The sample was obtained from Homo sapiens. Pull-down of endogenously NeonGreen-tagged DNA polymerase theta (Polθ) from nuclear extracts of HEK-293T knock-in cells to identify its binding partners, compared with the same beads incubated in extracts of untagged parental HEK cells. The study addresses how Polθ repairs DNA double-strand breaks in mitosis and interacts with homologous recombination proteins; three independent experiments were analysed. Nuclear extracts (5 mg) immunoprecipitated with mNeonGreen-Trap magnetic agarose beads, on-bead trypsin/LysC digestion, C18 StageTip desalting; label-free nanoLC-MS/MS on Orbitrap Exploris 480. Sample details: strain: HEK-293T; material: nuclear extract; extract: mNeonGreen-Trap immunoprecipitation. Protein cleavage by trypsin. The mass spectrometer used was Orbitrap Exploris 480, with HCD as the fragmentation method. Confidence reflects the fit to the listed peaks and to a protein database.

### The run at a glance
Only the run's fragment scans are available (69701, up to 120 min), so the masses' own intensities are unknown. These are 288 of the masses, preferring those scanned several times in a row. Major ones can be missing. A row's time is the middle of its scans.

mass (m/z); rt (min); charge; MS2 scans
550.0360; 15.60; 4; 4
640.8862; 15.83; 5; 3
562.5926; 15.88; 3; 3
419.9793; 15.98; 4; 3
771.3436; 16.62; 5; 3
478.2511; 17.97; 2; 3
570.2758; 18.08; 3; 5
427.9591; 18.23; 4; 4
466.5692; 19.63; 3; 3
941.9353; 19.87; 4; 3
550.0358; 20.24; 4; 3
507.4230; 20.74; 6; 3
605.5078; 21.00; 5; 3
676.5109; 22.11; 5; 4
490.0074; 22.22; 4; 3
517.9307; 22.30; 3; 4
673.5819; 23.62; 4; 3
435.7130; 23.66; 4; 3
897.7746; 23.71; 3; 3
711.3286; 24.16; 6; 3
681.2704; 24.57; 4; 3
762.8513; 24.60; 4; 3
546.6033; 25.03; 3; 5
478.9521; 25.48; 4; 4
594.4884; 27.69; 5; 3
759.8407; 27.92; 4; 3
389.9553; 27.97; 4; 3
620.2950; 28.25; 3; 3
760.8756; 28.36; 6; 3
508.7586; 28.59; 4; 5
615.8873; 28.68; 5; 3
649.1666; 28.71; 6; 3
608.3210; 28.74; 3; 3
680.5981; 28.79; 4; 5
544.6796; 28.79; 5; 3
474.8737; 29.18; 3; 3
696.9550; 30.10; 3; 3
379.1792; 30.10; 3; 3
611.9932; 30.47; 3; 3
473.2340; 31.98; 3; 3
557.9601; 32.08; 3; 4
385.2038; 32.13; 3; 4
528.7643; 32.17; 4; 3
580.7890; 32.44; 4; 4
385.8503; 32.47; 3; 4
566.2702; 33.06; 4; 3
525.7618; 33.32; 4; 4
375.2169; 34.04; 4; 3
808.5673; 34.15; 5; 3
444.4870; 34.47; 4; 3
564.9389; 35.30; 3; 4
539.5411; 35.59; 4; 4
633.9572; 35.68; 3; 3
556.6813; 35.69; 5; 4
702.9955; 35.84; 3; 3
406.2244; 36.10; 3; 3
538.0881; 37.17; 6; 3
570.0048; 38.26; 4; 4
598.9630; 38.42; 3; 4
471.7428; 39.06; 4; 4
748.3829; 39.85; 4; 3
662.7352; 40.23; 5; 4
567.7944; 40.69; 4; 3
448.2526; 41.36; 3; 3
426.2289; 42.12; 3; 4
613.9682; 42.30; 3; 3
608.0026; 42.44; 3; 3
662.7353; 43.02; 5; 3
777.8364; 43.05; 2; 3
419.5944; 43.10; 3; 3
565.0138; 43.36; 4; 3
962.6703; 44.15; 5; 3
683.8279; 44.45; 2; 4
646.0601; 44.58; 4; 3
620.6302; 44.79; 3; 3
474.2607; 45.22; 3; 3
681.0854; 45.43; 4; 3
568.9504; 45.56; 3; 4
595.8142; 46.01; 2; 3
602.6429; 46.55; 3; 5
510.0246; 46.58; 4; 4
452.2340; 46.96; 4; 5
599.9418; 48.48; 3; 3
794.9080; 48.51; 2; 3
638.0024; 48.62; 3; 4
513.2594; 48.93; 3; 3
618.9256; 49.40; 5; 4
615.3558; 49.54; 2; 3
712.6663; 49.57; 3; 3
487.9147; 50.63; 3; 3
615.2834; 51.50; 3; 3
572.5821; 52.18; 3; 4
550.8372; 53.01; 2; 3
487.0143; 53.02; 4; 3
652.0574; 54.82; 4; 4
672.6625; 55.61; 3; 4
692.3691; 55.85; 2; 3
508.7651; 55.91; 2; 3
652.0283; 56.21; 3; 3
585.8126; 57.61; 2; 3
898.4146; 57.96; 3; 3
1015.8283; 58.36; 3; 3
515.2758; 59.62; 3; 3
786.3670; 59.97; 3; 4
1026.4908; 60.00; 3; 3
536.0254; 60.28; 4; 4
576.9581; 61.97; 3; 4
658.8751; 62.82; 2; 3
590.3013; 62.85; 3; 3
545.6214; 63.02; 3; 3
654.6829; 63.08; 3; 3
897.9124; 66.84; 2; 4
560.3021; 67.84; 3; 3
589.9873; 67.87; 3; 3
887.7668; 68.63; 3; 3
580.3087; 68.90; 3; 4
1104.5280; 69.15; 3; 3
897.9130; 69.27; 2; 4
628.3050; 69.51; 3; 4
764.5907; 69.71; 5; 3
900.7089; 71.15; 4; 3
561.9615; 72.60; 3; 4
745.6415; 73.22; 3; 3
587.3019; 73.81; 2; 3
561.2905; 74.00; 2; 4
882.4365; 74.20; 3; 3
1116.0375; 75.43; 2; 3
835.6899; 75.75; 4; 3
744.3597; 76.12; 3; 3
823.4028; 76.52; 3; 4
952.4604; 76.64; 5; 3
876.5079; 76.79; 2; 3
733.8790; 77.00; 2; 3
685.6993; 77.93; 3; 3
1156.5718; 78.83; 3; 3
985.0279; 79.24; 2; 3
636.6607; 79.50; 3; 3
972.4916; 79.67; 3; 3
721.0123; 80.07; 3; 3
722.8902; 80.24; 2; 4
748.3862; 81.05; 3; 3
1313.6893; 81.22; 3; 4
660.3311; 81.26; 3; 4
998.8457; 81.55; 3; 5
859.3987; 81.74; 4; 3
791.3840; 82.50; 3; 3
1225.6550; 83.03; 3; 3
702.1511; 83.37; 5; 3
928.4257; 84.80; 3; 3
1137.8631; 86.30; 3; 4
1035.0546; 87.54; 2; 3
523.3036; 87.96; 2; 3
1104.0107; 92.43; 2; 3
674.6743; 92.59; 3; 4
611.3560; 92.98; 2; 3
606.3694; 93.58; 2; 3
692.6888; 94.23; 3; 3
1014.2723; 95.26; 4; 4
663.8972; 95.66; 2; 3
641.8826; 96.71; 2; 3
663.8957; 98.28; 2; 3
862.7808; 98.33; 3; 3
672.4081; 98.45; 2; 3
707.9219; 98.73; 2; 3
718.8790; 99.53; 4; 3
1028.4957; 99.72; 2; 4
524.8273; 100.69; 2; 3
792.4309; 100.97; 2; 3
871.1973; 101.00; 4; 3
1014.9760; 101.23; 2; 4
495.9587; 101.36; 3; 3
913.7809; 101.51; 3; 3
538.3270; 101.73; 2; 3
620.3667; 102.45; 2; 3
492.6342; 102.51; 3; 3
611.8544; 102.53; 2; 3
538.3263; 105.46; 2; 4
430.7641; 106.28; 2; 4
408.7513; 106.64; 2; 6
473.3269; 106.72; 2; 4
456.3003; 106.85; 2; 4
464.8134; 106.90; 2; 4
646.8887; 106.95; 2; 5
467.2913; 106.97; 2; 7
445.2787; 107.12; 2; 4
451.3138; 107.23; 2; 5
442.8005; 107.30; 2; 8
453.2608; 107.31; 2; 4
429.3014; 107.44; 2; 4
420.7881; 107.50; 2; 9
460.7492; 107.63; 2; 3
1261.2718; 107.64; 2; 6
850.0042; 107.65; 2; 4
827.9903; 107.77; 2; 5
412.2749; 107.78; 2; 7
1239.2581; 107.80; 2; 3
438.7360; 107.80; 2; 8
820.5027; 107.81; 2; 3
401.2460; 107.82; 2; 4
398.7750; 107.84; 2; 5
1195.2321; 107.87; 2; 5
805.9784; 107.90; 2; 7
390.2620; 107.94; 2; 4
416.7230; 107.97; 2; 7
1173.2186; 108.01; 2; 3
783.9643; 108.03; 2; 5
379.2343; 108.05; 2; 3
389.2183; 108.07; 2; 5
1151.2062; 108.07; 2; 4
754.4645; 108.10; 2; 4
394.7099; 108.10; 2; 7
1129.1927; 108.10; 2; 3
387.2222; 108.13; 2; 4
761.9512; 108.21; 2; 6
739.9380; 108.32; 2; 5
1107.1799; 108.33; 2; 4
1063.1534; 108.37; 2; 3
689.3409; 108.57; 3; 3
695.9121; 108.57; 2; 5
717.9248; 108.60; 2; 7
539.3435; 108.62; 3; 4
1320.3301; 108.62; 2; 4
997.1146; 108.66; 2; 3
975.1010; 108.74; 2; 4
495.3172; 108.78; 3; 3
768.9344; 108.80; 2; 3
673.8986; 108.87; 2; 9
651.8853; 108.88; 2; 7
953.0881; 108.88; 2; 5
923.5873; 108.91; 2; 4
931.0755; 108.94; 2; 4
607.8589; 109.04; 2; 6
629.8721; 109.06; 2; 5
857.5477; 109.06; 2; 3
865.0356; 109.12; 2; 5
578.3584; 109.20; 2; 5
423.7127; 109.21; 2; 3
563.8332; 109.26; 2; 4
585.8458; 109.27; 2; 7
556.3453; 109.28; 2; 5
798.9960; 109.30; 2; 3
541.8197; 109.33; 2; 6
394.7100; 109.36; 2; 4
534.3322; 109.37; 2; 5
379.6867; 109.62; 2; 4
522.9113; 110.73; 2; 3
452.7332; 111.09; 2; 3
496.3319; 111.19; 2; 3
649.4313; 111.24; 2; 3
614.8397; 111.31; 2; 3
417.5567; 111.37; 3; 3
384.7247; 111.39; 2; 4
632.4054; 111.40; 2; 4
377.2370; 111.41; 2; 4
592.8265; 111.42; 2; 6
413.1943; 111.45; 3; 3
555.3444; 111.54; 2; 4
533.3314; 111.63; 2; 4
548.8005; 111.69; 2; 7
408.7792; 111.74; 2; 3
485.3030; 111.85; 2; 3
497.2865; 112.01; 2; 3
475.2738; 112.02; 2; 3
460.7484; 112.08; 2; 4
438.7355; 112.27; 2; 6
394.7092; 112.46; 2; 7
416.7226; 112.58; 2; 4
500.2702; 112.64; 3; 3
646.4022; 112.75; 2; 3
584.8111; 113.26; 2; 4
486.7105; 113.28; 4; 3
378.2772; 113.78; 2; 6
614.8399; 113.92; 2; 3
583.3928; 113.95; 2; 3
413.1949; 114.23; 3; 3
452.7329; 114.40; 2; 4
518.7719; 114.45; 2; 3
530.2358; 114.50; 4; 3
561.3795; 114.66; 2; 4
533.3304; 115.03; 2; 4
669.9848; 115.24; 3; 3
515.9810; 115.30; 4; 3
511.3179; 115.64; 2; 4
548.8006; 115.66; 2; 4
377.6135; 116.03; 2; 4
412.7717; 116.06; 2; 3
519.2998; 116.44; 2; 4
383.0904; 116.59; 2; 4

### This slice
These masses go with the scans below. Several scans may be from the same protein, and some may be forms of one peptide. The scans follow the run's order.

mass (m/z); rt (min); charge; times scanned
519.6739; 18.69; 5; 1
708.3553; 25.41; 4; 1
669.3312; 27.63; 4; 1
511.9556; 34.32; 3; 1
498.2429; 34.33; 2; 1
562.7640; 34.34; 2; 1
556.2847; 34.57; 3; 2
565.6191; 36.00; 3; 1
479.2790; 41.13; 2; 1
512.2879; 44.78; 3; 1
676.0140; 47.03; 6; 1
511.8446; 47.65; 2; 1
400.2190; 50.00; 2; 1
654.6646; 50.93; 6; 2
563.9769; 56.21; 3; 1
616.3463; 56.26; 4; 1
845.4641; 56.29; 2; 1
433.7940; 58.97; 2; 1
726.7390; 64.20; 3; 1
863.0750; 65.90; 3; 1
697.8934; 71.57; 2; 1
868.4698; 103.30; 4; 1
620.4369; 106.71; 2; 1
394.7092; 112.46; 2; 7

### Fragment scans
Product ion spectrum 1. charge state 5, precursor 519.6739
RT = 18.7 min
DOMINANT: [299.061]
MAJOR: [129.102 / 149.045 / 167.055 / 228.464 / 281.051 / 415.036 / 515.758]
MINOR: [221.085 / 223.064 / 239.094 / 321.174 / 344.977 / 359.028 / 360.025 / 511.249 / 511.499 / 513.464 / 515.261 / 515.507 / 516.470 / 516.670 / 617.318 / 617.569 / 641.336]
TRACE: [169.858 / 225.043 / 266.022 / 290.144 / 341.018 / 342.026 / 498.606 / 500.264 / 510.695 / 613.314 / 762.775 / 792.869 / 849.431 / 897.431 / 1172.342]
Assignments: no assignments
Leading candidate: no peptide assigned

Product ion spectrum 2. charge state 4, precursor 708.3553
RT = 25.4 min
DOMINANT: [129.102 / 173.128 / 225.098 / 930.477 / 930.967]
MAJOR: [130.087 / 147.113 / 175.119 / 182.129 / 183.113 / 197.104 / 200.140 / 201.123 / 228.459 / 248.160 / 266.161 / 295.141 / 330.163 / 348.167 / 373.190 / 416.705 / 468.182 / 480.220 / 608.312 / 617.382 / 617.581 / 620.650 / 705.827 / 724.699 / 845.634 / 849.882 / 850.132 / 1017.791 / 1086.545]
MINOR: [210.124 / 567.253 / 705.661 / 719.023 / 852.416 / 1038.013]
Assignments: 175.12: y1 +R | 930.48: y16++ | 620.65: y16+++ | 1038.01: y18++ +SQ | 1086.55: y19++ +P | 724.70: y19+++ | 201.12: b2 +SL | 330.16: b3 +E | 183.11: b2-H2O | 173.13: a2
Leading candidate: SLELDTPSQPVNNHHAHSHTPVEKR, high, 90%
From: Inhibitor of growth protein 3 (ING3, Q9NXR8)

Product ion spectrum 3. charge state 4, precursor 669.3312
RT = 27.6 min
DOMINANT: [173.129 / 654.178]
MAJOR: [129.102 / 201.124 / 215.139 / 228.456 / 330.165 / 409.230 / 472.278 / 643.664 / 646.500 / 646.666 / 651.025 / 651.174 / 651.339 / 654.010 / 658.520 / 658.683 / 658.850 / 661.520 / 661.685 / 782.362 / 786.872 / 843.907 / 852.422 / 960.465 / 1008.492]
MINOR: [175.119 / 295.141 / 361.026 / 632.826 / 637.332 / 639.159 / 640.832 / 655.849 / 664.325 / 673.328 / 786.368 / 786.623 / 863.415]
Against scan 2, the neutral mass is about 156.10 Da lighter. Recurring here: that scan's b2 and b3. Shifted by that mass, divided by the ion's charge: scan 2's y16++ to 852.42 (y15++ here), y19++ to 1008.49 (y18++ here).
Assignments: 472.28: y4 | 852.42: y15++ | 1008.49: y18++ +PSQ | 201.12: b2 +SL | 330.17: b3 +E | 129.10: y1-H2O | 843.91: y15-NH3++ | 173.13: a2
Leading candidate: SLELDTPSQPVNNHHAHSHTPVEK, low, 60%
From: Inhibitor of growth protein 3 (ING3, Q9NXR8), if the peptide is right

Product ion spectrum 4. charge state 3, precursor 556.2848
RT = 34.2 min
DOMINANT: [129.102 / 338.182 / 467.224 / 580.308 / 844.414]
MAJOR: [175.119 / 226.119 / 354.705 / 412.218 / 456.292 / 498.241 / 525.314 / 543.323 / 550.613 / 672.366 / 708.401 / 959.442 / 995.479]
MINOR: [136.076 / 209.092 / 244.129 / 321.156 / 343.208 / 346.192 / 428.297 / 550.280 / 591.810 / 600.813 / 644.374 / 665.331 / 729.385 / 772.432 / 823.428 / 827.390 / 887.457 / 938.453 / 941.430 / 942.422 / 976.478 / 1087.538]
Assignments: 175.12: y1 +R | 338.18: y2 +Y | 467.22: y3 +E | 580.31: y4 +I | 708.40: y5 +K | 354.71: y5++ | 823.43: y6 +D | 412.22: y6++ | 938.45: y7 +D | 995.48: y8 +G | 498.24: y8++ | 343.21: b3 +RVS | 456.29: b4 +I | 543.32: b5 +S | 672.37: b6 +E | 729.39: b7 +G | 844.41: b8 +D | 959.44: b9 +D | 1087.54: b10 +K | 600.81: b11++ +I | 665.33: b12++ +E | 321.16: y2-NH3 | 346.19: y5-NH3++ | 525.31: b5-H2O | 827.39: b8-NH3 | 941.43: b9-H2O | 942.42: b9-NH3 | 591.81: b11-H2O++ | 428.30: a4 | 644.37: a6 | 550.28: parent-H2O+++ | 550.61: parent-NH3+++ | 244.13: int DK | 136.08: Imm-Y
Leading candidate: RVSISEGDDKIEYR, very high, 99%
From: rRNA 2'-O-methyltransferase fibrillarin (FBL, P22087)

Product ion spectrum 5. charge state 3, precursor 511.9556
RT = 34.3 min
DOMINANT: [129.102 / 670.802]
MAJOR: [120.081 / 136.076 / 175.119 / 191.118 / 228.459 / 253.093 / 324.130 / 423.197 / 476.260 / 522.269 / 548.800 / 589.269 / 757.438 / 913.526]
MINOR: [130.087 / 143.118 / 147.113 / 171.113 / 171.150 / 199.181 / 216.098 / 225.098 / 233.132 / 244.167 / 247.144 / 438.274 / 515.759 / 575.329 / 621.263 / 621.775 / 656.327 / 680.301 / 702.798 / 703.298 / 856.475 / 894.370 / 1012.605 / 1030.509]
Assignments: 147.11: y1 +K | 244.17: y2 +P | 171.11: y3++ +P | 438.27: y4 +P | 757.44: y6 +YR | 913.53: y8 +GV | 1012.61: y9 +V | 253.09: b2 +DH | 324.13: b3 +A | 423.20: b4 +V | 522.27: b5 +V | 548.80: b10++ | 129.10: y1-H2O | 130.09: y1-NH3 | 225.10: a2 | 476.26: int GVYR | 136.08: Imm-Y
Leading candidate: DHAVVVGVYRPPPK, very high, 99%
From: rRNA 2'-O-methyltransferase fibrillarin (FBL, P22087)

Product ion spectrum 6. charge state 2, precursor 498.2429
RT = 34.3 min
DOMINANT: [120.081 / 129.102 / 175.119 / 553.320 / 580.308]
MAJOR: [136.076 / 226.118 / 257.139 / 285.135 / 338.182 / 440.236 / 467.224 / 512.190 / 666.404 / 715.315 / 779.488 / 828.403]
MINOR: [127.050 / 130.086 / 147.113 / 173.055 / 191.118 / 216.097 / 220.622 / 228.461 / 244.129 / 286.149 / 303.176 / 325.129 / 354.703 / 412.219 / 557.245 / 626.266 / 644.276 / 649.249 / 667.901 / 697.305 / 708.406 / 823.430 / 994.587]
Compared with scan 4, the neutral mass is about 671.36 Da lighter. Shared peaks include scan 4's y1, y2, y3, y4, y5, y5++, y6 and y6++. Moved by the same mass: that scan's b8 to 173.06 (b2 here).
Assignments: 175.12: y1 +R | 338.18: y2 +Y | 467.22: y3 +E | 580.31: y4 +I | 708.41: y5 +K | 354.70: y5++ | 823.43: y6 +D | 412.22: y6++ | 173.06: b2 +GD | 136.08: Imm-Y
Leading candidate: GDDKIEYR, very high, 99%
From: rRNA 2'-O-methyltransferase fibrillarin (FBL, P22087)

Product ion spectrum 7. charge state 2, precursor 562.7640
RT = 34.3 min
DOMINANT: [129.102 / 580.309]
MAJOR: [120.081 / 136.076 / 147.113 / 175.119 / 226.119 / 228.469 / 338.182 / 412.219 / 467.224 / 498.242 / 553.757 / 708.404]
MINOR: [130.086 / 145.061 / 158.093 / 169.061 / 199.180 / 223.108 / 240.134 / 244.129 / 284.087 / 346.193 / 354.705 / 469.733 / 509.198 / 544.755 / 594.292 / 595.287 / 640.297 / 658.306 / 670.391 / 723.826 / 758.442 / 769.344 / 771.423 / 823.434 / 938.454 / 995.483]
Relative to scan 6, this peptide measures about 129.04 Da heavier. Shared peaks include scan 6's y1, y2, y3, y4, y5, y5++, y6 and y6++.
Assignments: 175.12: y1 +R | 338.18: y2 +Y | 467.22: y3 +E | 580.31: y4 +I | 708.40: y5 +K | 354.71: y5++ | 823.43: y6 +D | 412.22: y6++ | 938.45: y7 +D | 469.73: y7++ | 995.48: y8 +G | 498.24: y8++ | 658.31: b6 | 158.09: y1-NH3 | 346.19: y5-NH3++ | 169.06: b2-H2O | 284.09: b3-H2O | 640.30: b6-H2O | 769.34: b7-H2O | 553.76: parent-H2O++ | 244.13: int DK | 136.08: Imm-Y
Leading candidate: EGDDKIEYR, very high, 99%
From: rRNA 2'-O-methyltransferase fibrillarin (FBL, P22087)

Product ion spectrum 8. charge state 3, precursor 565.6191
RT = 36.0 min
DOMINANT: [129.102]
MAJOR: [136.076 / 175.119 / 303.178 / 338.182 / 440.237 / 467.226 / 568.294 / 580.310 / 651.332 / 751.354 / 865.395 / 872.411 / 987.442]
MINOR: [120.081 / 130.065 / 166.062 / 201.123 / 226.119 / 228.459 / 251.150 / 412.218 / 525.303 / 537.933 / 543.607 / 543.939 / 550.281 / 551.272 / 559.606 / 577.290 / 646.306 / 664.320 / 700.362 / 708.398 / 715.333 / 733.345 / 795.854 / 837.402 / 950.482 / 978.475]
Assignments: 175.12: y1 +R | 338.18: y2 +Y | 467.23: y3 +E | 580.31: y4 +I | 708.40: y5 +K | 412.22: y6++ +D | 700.36: b6 | 872.41: b8 +GD | 987.44: b9 +D | 120.08: b2-NH3++ | 136.08: Imm-Y
Leading candidate: RVSIS(fo)EGDDKIEYR, low, 45%; alternatively RVS(fo)ISEGDDKIEYR, low, 40%
Too few site-determining ions to place the modification firmly.
From: rRNA 2'-O-methyltransferase fibrillarin (FBL, P22087)

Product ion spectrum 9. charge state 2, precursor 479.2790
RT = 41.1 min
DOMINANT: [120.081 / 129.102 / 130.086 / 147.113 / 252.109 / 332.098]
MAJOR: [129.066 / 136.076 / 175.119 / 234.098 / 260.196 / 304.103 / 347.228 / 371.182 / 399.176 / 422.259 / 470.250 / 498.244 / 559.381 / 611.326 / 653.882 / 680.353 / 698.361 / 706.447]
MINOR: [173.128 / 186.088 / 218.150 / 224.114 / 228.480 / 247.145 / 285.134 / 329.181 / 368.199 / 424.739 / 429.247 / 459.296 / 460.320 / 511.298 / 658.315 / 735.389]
Assignments: 147.11: y1 +K | 260.20: y2 +I | 347.23: y3 +S | 559.38: y5 +VI | 706.45: y6 +F | 422.26: y7++ +H | 252.11: b3 +GGH | 399.18: b4 +F | 498.24: b5 +V | 611.33: b6 +I | 698.36: b7 +S | 129.10: y1-H2O | 130.09: y1-NH3 | 234.10: b3-H2O | 680.35: b7-H2O | 224.11: a3 | 371.18: a4 | 470.25: a5 | 247.15: int FV | 285.13: int HF | 120.08: Imm-F
Leading candidate: GGHFVISIK, very high, 99%
From: rRNA 2'-O-methyltransferase fibrillarin (FBL, P22087)

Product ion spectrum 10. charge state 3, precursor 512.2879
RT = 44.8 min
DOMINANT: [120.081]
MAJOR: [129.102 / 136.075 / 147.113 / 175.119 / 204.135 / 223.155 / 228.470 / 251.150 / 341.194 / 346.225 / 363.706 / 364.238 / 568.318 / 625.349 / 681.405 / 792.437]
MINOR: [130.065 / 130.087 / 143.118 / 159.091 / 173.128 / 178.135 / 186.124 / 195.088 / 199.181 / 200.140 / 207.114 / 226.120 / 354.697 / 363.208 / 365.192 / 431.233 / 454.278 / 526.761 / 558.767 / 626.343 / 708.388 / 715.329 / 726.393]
Assignments: 147.11: y1 +K | 204.14: y2 +G | 341.19: y3 +H | 454.28: y4 +I | 568.32: y5 +N | 681.41: y6 +I | 251.15: b2 +HI | 364.24: b3 +L | 625.35: b5 +FN | 726.39: b6 +T | 363.71: b6++ | 129.10: y1-H2O | 130.09: y1-NH3 | 186.12: y2-H2O | 792.44: y7-NH3 | 346.23: b3-H2O | 708.39: b6-H2O | 354.70: b6-H2O++ | 223.16: a2 | 195.09: int HG | 365.19: int NIH | 120.08: Imm-F
Leading candidate: HILFNTQINIHGK, very high, 99%
From: Protein ARV1 (ARV1, Q9H2C2)

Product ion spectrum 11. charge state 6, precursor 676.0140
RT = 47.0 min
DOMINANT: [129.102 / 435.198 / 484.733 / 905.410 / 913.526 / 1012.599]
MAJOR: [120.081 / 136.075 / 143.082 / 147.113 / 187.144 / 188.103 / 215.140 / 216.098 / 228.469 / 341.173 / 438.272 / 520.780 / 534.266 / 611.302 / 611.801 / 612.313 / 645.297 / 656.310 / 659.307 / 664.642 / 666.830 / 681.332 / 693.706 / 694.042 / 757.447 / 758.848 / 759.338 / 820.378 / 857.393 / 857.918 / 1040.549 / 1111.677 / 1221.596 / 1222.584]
Compared with scan 5, the neutral mass is about 2517.20 Da heavier. Recurring here: that scan's y1, y4, y6, y8 and y9.
Assignments: 147.11: y1 +K | 438.27: y4 +PPP | 757.45: y6 +YR | 913.53: y8 +GV | 1012.60: y9 +V | 1111.68: y10 +V | 693.71: y18+++ | 645.30: b5 | 759.34: b6 +N | 758.85: b12++ | 129.10: y1-H2O | 857.39: b14-NH3++ | 136.08: Imm-Y | 694.04: y18+++ M+1
Leading candidate: KMQQENM(ox)KPQEQLTLEPYERDHAVVVGVYRPPPK, moderate, 80%; alternatively KM(ox)QQENMKPQEQLTLEPYERDHAVVVGVYRPPPK, very low, 10%
Too few site-determining ions to place the modification firmly.
From: rRNA 2'-O-methyltransferase fibrillarin (FBL, P22087)

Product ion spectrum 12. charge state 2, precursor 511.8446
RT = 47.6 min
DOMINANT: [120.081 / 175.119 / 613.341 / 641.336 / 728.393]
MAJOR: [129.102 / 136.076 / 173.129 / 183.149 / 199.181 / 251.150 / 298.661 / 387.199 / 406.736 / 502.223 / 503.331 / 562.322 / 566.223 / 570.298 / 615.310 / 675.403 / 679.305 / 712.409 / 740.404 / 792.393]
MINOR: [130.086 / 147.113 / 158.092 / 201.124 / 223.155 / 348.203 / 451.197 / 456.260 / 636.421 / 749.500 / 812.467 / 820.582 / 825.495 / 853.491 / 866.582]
Assignments: 175.12: y1 +R | 866.58: y8 | 636.42: b6 | 749.50: b7 +L | 158.09: y1-NH3 | 503.33: parent-NH3++
Leading candidate: RIAVPVLVR, high, 90%
From: Homeobox protein Nkx-2.5 (NKX2-5, P52952)
Probably mixed in: ARDINAVLIDM(ox)ER [z=3] - 451.20: y3 | 456.26: b4 | 566.22: y4 | 570.30: b5 | 641.34: b6 | 679.31: y5 | 740.40: b7 | 792.39: y6 | 853.49: b8

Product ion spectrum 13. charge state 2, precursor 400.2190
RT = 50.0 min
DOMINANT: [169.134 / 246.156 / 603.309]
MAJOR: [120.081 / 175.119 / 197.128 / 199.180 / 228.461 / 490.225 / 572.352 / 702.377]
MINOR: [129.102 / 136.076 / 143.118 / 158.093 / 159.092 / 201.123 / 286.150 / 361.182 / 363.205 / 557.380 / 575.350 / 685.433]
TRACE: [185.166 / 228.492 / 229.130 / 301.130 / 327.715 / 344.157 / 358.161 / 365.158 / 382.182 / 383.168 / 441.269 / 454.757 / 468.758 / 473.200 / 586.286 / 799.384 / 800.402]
Assignments: 175.12: y1 +R | 246.16: y2 +A | 361.18: y3 +D | 490.23: y4 +E | 603.31: y5 +I | 702.38: y6 +V | 197.13: b2 +PV | 158.09: y1-NH3 | 229.13: y2-NH3 | 344.16: y3-NH3 | 473.20: y4-NH3 | 586.29: y5-NH3 | 169.13: a2 | 358.16: int IED
Leading candidate: PVIEDAR, high, 85%; alternatively PVLEDAR, very low, 15%
The I/L forms fit the peaks equally well.
From: rRNA 2'-O-methyltransferase fibrillarin (FBL, P22087) (or a close relative)

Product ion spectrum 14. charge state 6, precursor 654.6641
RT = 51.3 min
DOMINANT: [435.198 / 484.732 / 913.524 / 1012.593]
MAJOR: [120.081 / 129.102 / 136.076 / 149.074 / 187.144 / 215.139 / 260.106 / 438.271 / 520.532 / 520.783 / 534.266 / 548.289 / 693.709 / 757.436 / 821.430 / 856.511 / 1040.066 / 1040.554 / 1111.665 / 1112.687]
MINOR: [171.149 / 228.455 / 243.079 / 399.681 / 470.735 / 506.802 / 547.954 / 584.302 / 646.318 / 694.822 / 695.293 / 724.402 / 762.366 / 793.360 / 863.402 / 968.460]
Against scan 5, this peptide measures about 2389.10 Da heavier. The peaks in common include that scan's y4, y6, y8 and y9.
Assignments: 438.27: y4 | 757.44: y6 +YR | 856.51: y7 +V | 913.52: y8 +G | 1012.59: y9 +V | 506.80: y9++ | 1111.67: y10 +V | 1040.07: y18++ | 693.71: y18+++ | 260.11: b2 +MQ | 129.10: y1-H2O | 243.08: b2-NH3 | 793.36: b13-NH3++ | 187.14: int LT-CO | 215.14: int LT | 136.08: Imm-Y
Leading candidate: MQQENM(ox)KPQEQLTLEPYERDHAVVVGVYRPPPK, high, 90%
From: rRNA 2'-O-methyltransferase fibrillarin (FBL, P22087)

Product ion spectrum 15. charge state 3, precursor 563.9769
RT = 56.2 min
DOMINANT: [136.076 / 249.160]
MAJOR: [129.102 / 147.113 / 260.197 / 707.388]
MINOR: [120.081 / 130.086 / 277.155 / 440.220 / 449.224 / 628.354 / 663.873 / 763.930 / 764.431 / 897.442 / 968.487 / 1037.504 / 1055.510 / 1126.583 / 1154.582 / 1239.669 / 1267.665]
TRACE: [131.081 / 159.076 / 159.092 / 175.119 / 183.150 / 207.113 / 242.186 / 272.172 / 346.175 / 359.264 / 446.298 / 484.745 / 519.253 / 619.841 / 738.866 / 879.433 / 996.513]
Assignments: 147.11: y1 +K | 260.20: y2 +L | 359.26: y3 +V | 446.30: y4 +S | 628.35: y11++ | 663.87: y12++ +A | 707.39: y13++ +S | 763.93: y14++ +L | 277.16: b2 +YL | 129.10: y1-H2O | 130.09: y1-NH3 | 242.19: y2-H2O | 619.84: y11-NH3++ | 346.18: b3-H2O | 249.16: a2 | 131.08: int SA-CO | 159.08: int SA | 136.08: Imm-Y | 764.43: y14++ M+1
Leading candidate: YLSAPERDQLASVLK, very high, 99%
From: Homeobox protein Nkx-2.5 (NKX2-5, P52952)

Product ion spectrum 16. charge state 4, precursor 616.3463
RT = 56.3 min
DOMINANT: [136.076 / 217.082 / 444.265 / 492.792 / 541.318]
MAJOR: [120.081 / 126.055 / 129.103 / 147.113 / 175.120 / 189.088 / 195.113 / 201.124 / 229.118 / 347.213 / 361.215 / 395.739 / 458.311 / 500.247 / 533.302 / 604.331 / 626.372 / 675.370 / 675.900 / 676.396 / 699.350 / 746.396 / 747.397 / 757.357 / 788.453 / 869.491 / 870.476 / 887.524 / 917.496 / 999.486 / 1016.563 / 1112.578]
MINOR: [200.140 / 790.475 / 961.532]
Assignments: 175.12: y1 +R | 347.21: y6++ | 790.48: y7 +P | 395.74: y7++ | 887.52: y8 +P | 444.27: y8++ | 492.79: y9++ +P | 541.32: y10++ +P | 361.22: y10+++ | 626.37: y12++ +GL | 675.90: y13++ +V | 757.36: b6 | 999.49: b8 +LE | 500.25: b8++ | 1112.58: b9 +L | 676.40: y6-NH3 | 788.45: y15-NH3++ | 1016.56: y19-H2O++ | 195.11: int PP
Leading candidate: QRQDQTLELVGLPPPPPPPARR, high, 90%
From: Homeobox protein Nkx-2.5 (NKX2-5, P52952)

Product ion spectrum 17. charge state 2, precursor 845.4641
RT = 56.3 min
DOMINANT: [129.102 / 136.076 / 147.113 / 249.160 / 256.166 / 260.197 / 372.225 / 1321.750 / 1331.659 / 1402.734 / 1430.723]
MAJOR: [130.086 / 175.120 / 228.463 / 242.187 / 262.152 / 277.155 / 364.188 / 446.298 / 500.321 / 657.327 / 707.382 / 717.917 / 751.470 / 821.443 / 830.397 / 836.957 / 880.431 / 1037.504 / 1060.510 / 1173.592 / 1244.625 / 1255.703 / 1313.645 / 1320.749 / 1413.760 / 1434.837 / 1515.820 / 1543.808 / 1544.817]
The same neutral mass as scan 15, in a different charge state and at about the same time. The peaks in common include scan 15's b2, y1, y2, y4 and y13++.
Assignments: 147.11: y1 +K | 260.20: y2 +L | 446.30: y4 +SV | 1255.70: y11 | 1413.76: y13 +SA | 707.38: y13++ | 277.16: b2 +YL | 364.19: b3 +S | 1060.51: b9 | 1173.59: b10 +L | 1244.63: b11 +A | 1331.66: b12 +S | 1430.72: b13 +V | 1543.81: b14 +L | 129.10: y1-H2O | 130.09: y1-NH3 | 242.19: y2-H2O | 1313.65: b12-H2O | 657.33: b12-H2O++ | 249.16: a2 | 1402.73: a13 | 1515.82: a14 | 836.96: parent-NH3++ | 136.08: Imm-Y | 1544.82: b14 M+1
Leading candidate: YLSAPERDQLASVLK, very high, 99%
From: Homeobox protein Nkx-2.5 (NKX2-5, P52952)

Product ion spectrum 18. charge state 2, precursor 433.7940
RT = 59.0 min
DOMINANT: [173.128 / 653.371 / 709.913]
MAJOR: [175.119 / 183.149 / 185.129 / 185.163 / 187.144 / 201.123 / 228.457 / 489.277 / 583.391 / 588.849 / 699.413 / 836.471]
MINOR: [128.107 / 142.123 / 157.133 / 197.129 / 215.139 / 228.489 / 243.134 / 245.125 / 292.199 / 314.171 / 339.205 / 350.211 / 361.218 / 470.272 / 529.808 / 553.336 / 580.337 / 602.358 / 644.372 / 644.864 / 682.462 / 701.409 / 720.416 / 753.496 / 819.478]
Assignments: 175.12: y1 +R | 583.39: y5 | 292.20: y5++ | 682.46: y6 +V | 753.50: y7 +A | 185.13: b2 +IA | 157.13: a2
Leading candidate: IAVPVLVR, very high, 99%
From: Homeobox protein Nkx-2.5 (NKX2-5, P52952)
Probably mixed in: ITVLEALRHPIQVSR [z=4] - 215.14: b2 | 361.22: y3 | 489.28: y4 | 602.36: y5 | 699.41: y6 | 836.47: y7

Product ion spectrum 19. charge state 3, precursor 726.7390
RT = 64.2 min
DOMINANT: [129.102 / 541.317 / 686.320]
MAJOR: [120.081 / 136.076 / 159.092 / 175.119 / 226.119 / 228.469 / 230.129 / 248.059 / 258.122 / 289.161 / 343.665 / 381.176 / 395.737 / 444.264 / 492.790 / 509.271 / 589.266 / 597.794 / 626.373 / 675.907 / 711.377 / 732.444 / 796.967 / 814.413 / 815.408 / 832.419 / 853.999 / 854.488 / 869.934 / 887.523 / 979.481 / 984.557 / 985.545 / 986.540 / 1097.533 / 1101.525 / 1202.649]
Compared with scan 16, this peptide measures about 284.16 Da lighter. The peaks in common include scan 16's y1, y7++, y8, y8++, y9++, y10++, y12++ and y13++.
Assignments: 175.12: y1 +R | 395.74: y7++ | 887.52: y8 +P | 444.26: y8++ | 492.79: y9++ +P | 541.32: y10++ +P | 626.37: y12++ +GL | 675.91: y13++ +V | 732.44: y14++ +L | 796.97: y15++ +E
Leading candidate: QDQTLELVGLPPPPPPPARR, high, 90%
From: Homeobox protein Nkx-2.5 (NKX2-5, P52952)
Probably mixed in: WAVGIKDPQIRDLLTPPADKPGQDNR [z=4] - 258.12: b2 | 289.16: y2 | 589.27: y5 | 686.32: y6 | 814.41: y7 | 1097.53: y10

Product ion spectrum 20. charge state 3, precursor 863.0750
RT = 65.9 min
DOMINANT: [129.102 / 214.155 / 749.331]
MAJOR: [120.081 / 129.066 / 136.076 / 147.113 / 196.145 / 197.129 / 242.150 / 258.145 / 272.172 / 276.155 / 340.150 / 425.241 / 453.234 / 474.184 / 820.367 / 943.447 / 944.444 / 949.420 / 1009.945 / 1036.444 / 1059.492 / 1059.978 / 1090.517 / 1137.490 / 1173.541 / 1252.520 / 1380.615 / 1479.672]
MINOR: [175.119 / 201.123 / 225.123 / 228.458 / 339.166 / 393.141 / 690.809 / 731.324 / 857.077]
Assignments: 147.11: y1 +K | 276.16: y2 +E | 749.33: y7 | 820.37: y8 +A | 949.42: y9 +E | 1036.44: y10 +S | 1137.49: y11 +T | 1252.52: y12 +D | 1380.62: y13 +K | 690.81: y13++ | 1479.67: y14 +V | 1009.95: y18++ | 1173.54: y21++ +DLV | 242.15: b2 +QI | 129.10: y1-H2O | 258.15: y2-H2O | 731.32: y7-H2O | 225.12: b2-NH3 | 339.17: b3-H2O | 340.15: b3-NH3 | 453.23: b4-NH3 | 943.45: b8-H2O | 944.44: b8-NH3 | 1090.52: b9-H2O | 214.16: a2 | 857.08: parent-H2O+++ | 393.14: int DNY | 474.18: int PSSSD | 120.08: Imm-F | 136.08: Imm-Y
Leading candidate: QIDLVDNYFVKDTSEAPSSSDEK, very high, 99%
From: E3 ubiquitin-protein ligase TRIM33 (TRIM33, Q9UPN9)

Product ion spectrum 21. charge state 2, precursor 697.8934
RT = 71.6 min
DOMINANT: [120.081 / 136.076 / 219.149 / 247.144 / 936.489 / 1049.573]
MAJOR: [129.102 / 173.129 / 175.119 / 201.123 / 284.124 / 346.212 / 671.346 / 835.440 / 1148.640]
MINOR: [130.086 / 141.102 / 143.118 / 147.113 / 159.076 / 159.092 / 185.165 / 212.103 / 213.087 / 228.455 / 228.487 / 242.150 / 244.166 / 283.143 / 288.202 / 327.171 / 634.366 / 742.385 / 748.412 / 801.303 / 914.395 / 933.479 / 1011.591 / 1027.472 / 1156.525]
Assignments: 175.12: y1 +R | 288.20: y2 +I | 634.37: y5 +FQA | 748.41: y6 +N | 835.44: y7 +S | 936.49: y8 +T | 1049.57: y9 +L | 1148.64: y10 +V | 247.14: b2 +VF | 346.21: b3 +V | 219.15: a2 | 120.08: Imm-F
Leading candidate: VFVLTSNFQAIR, very high, 99%
From: Protein ARV1 (ARV1, Q9H2C2)

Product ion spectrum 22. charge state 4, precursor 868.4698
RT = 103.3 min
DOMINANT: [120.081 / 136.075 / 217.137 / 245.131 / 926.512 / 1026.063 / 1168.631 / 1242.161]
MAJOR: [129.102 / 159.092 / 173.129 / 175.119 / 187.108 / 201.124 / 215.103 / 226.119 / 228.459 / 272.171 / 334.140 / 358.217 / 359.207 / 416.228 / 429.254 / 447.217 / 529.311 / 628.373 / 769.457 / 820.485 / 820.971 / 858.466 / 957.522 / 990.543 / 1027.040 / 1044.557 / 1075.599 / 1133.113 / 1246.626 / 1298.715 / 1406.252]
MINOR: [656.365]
Assignments: 175.12: y1 +R | 858.47: y7 | 820.49: y14++ | 926.51: y16++ +PD | 990.54: y17++ +Q | 1026.06: y18++ +A | 1075.60: y19++ +V | 1133.11: y20++ +D | 1168.63: y21++ +A | 1242.16: y22++ +F | 1298.72: y23++ +I | 245.13: b2 +ML | 358.22: b3 +I | 429.25: b4 +A | 217.14: a2 | 187.11: int VD-CO | 215.10: int VD | 226.12: int QP | 334.14: int FAD | 120.08: Imm-F
Leading candidate: MLIAMVDVIFADVAQPDQTRIVALNAHTFLR with an M+2 precursor, high, 90%
From: rRNA 2'-O-methyltransferase fibrillarin (FBL, P22087)

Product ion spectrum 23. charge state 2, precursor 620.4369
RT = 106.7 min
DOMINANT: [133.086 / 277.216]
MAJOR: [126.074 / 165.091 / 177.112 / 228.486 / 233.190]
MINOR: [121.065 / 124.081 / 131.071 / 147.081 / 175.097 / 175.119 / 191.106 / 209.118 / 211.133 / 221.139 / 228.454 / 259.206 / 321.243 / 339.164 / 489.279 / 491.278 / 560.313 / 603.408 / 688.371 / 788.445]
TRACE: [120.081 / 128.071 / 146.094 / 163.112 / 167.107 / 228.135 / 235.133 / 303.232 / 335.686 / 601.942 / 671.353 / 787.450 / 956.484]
Assignments: no assignments
Leading candidate: no reliable match

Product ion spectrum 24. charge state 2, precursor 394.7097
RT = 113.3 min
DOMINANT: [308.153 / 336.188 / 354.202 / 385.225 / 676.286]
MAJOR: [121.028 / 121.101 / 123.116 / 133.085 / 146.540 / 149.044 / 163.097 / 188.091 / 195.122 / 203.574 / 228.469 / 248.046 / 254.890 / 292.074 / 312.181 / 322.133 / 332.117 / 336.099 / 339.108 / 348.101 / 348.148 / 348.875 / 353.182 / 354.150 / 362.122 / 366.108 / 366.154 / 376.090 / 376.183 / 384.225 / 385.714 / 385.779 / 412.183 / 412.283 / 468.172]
Assignments: no assignments
Leading candidate: no peptide assigned

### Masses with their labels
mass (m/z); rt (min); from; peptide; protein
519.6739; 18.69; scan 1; unknown; -
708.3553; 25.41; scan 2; SLELDTPSQPVNNHHAHSHTPVEKR; ING3
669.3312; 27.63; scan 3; SLELDTPSQPVNNHHAHSHTPVEK (uncertain); ING3, if the peptide is right
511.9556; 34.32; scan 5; DHAVVVGVYRPPPK; FBL
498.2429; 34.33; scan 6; GDDKIEYR; FBL
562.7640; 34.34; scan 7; EGDDKIEYR; FBL
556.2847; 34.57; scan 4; RVSISEGDDKIEYR; FBL
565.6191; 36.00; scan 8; RVSIS(fo)EGDDKIEYR (site uncertain); FBL
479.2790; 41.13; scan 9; GGHFVISIK; FBL
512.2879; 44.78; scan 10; HILFNTQINIHGK; ARV1
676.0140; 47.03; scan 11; KMQQENM(ox)KPQEQLTLEPYERDHAVVVGVYRPPPK (site uncertain); FBL
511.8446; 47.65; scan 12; RIAVPVLVR; NKX2-5
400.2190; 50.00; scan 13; PVIEDAR; FBL (or a close relative)
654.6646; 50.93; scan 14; MQQENM(ox)KPQEQLTLEPYERDHAVVVGVYRPPPK; FBL
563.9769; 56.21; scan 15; YLSAPERDQLASVLK; NKX2-5
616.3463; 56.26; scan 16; QRQDQTLELVGLPPPPPPPARR; NKX2-5
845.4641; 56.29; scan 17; YLSAPERDQLASVLK; NKX2-5
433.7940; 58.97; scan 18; IAVPVLVR; NKX2-5
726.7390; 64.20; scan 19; QDQTLELVGLPPPPPPPARR; NKX2-5
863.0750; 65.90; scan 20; QIDLVDNYFVKDTSEAPSSSDEK; TRIM33
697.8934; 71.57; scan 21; VFVLTSNFQAIR; ARV1
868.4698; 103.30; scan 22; MLIAMVDVIFADVAQPDQTRIVALNAHTFLR with an M+2 precursor; FBL
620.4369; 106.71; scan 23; unknown; -
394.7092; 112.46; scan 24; unknown; -

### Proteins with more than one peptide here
- Scans 4, 5, 6, 7, 8, 9, 11, 13, 14 and 22: 9 peptides of rRNA 2'-O-methyltransferase fibrillarin (FBL, P22087). These scans cover residues 122-135, 212-218, 225-255, 257-265 and 285-318 of its 321 residues. 1 of the peptides could also come from a close relative.
- Scans 10 and 21: 2 peptides of Protein ARV1 (ARV1, Q9H2C2). These scans cover residues 90-102 and 213-224 of its 271 residues.
- Scans 12, 15, 16, 17, 18 and 19: 5 peptides of Homeobox protein Nkx-2.5 (NKX2-5, P52952). These scans cover residues 162-176 and 196-225 of its 324 residues.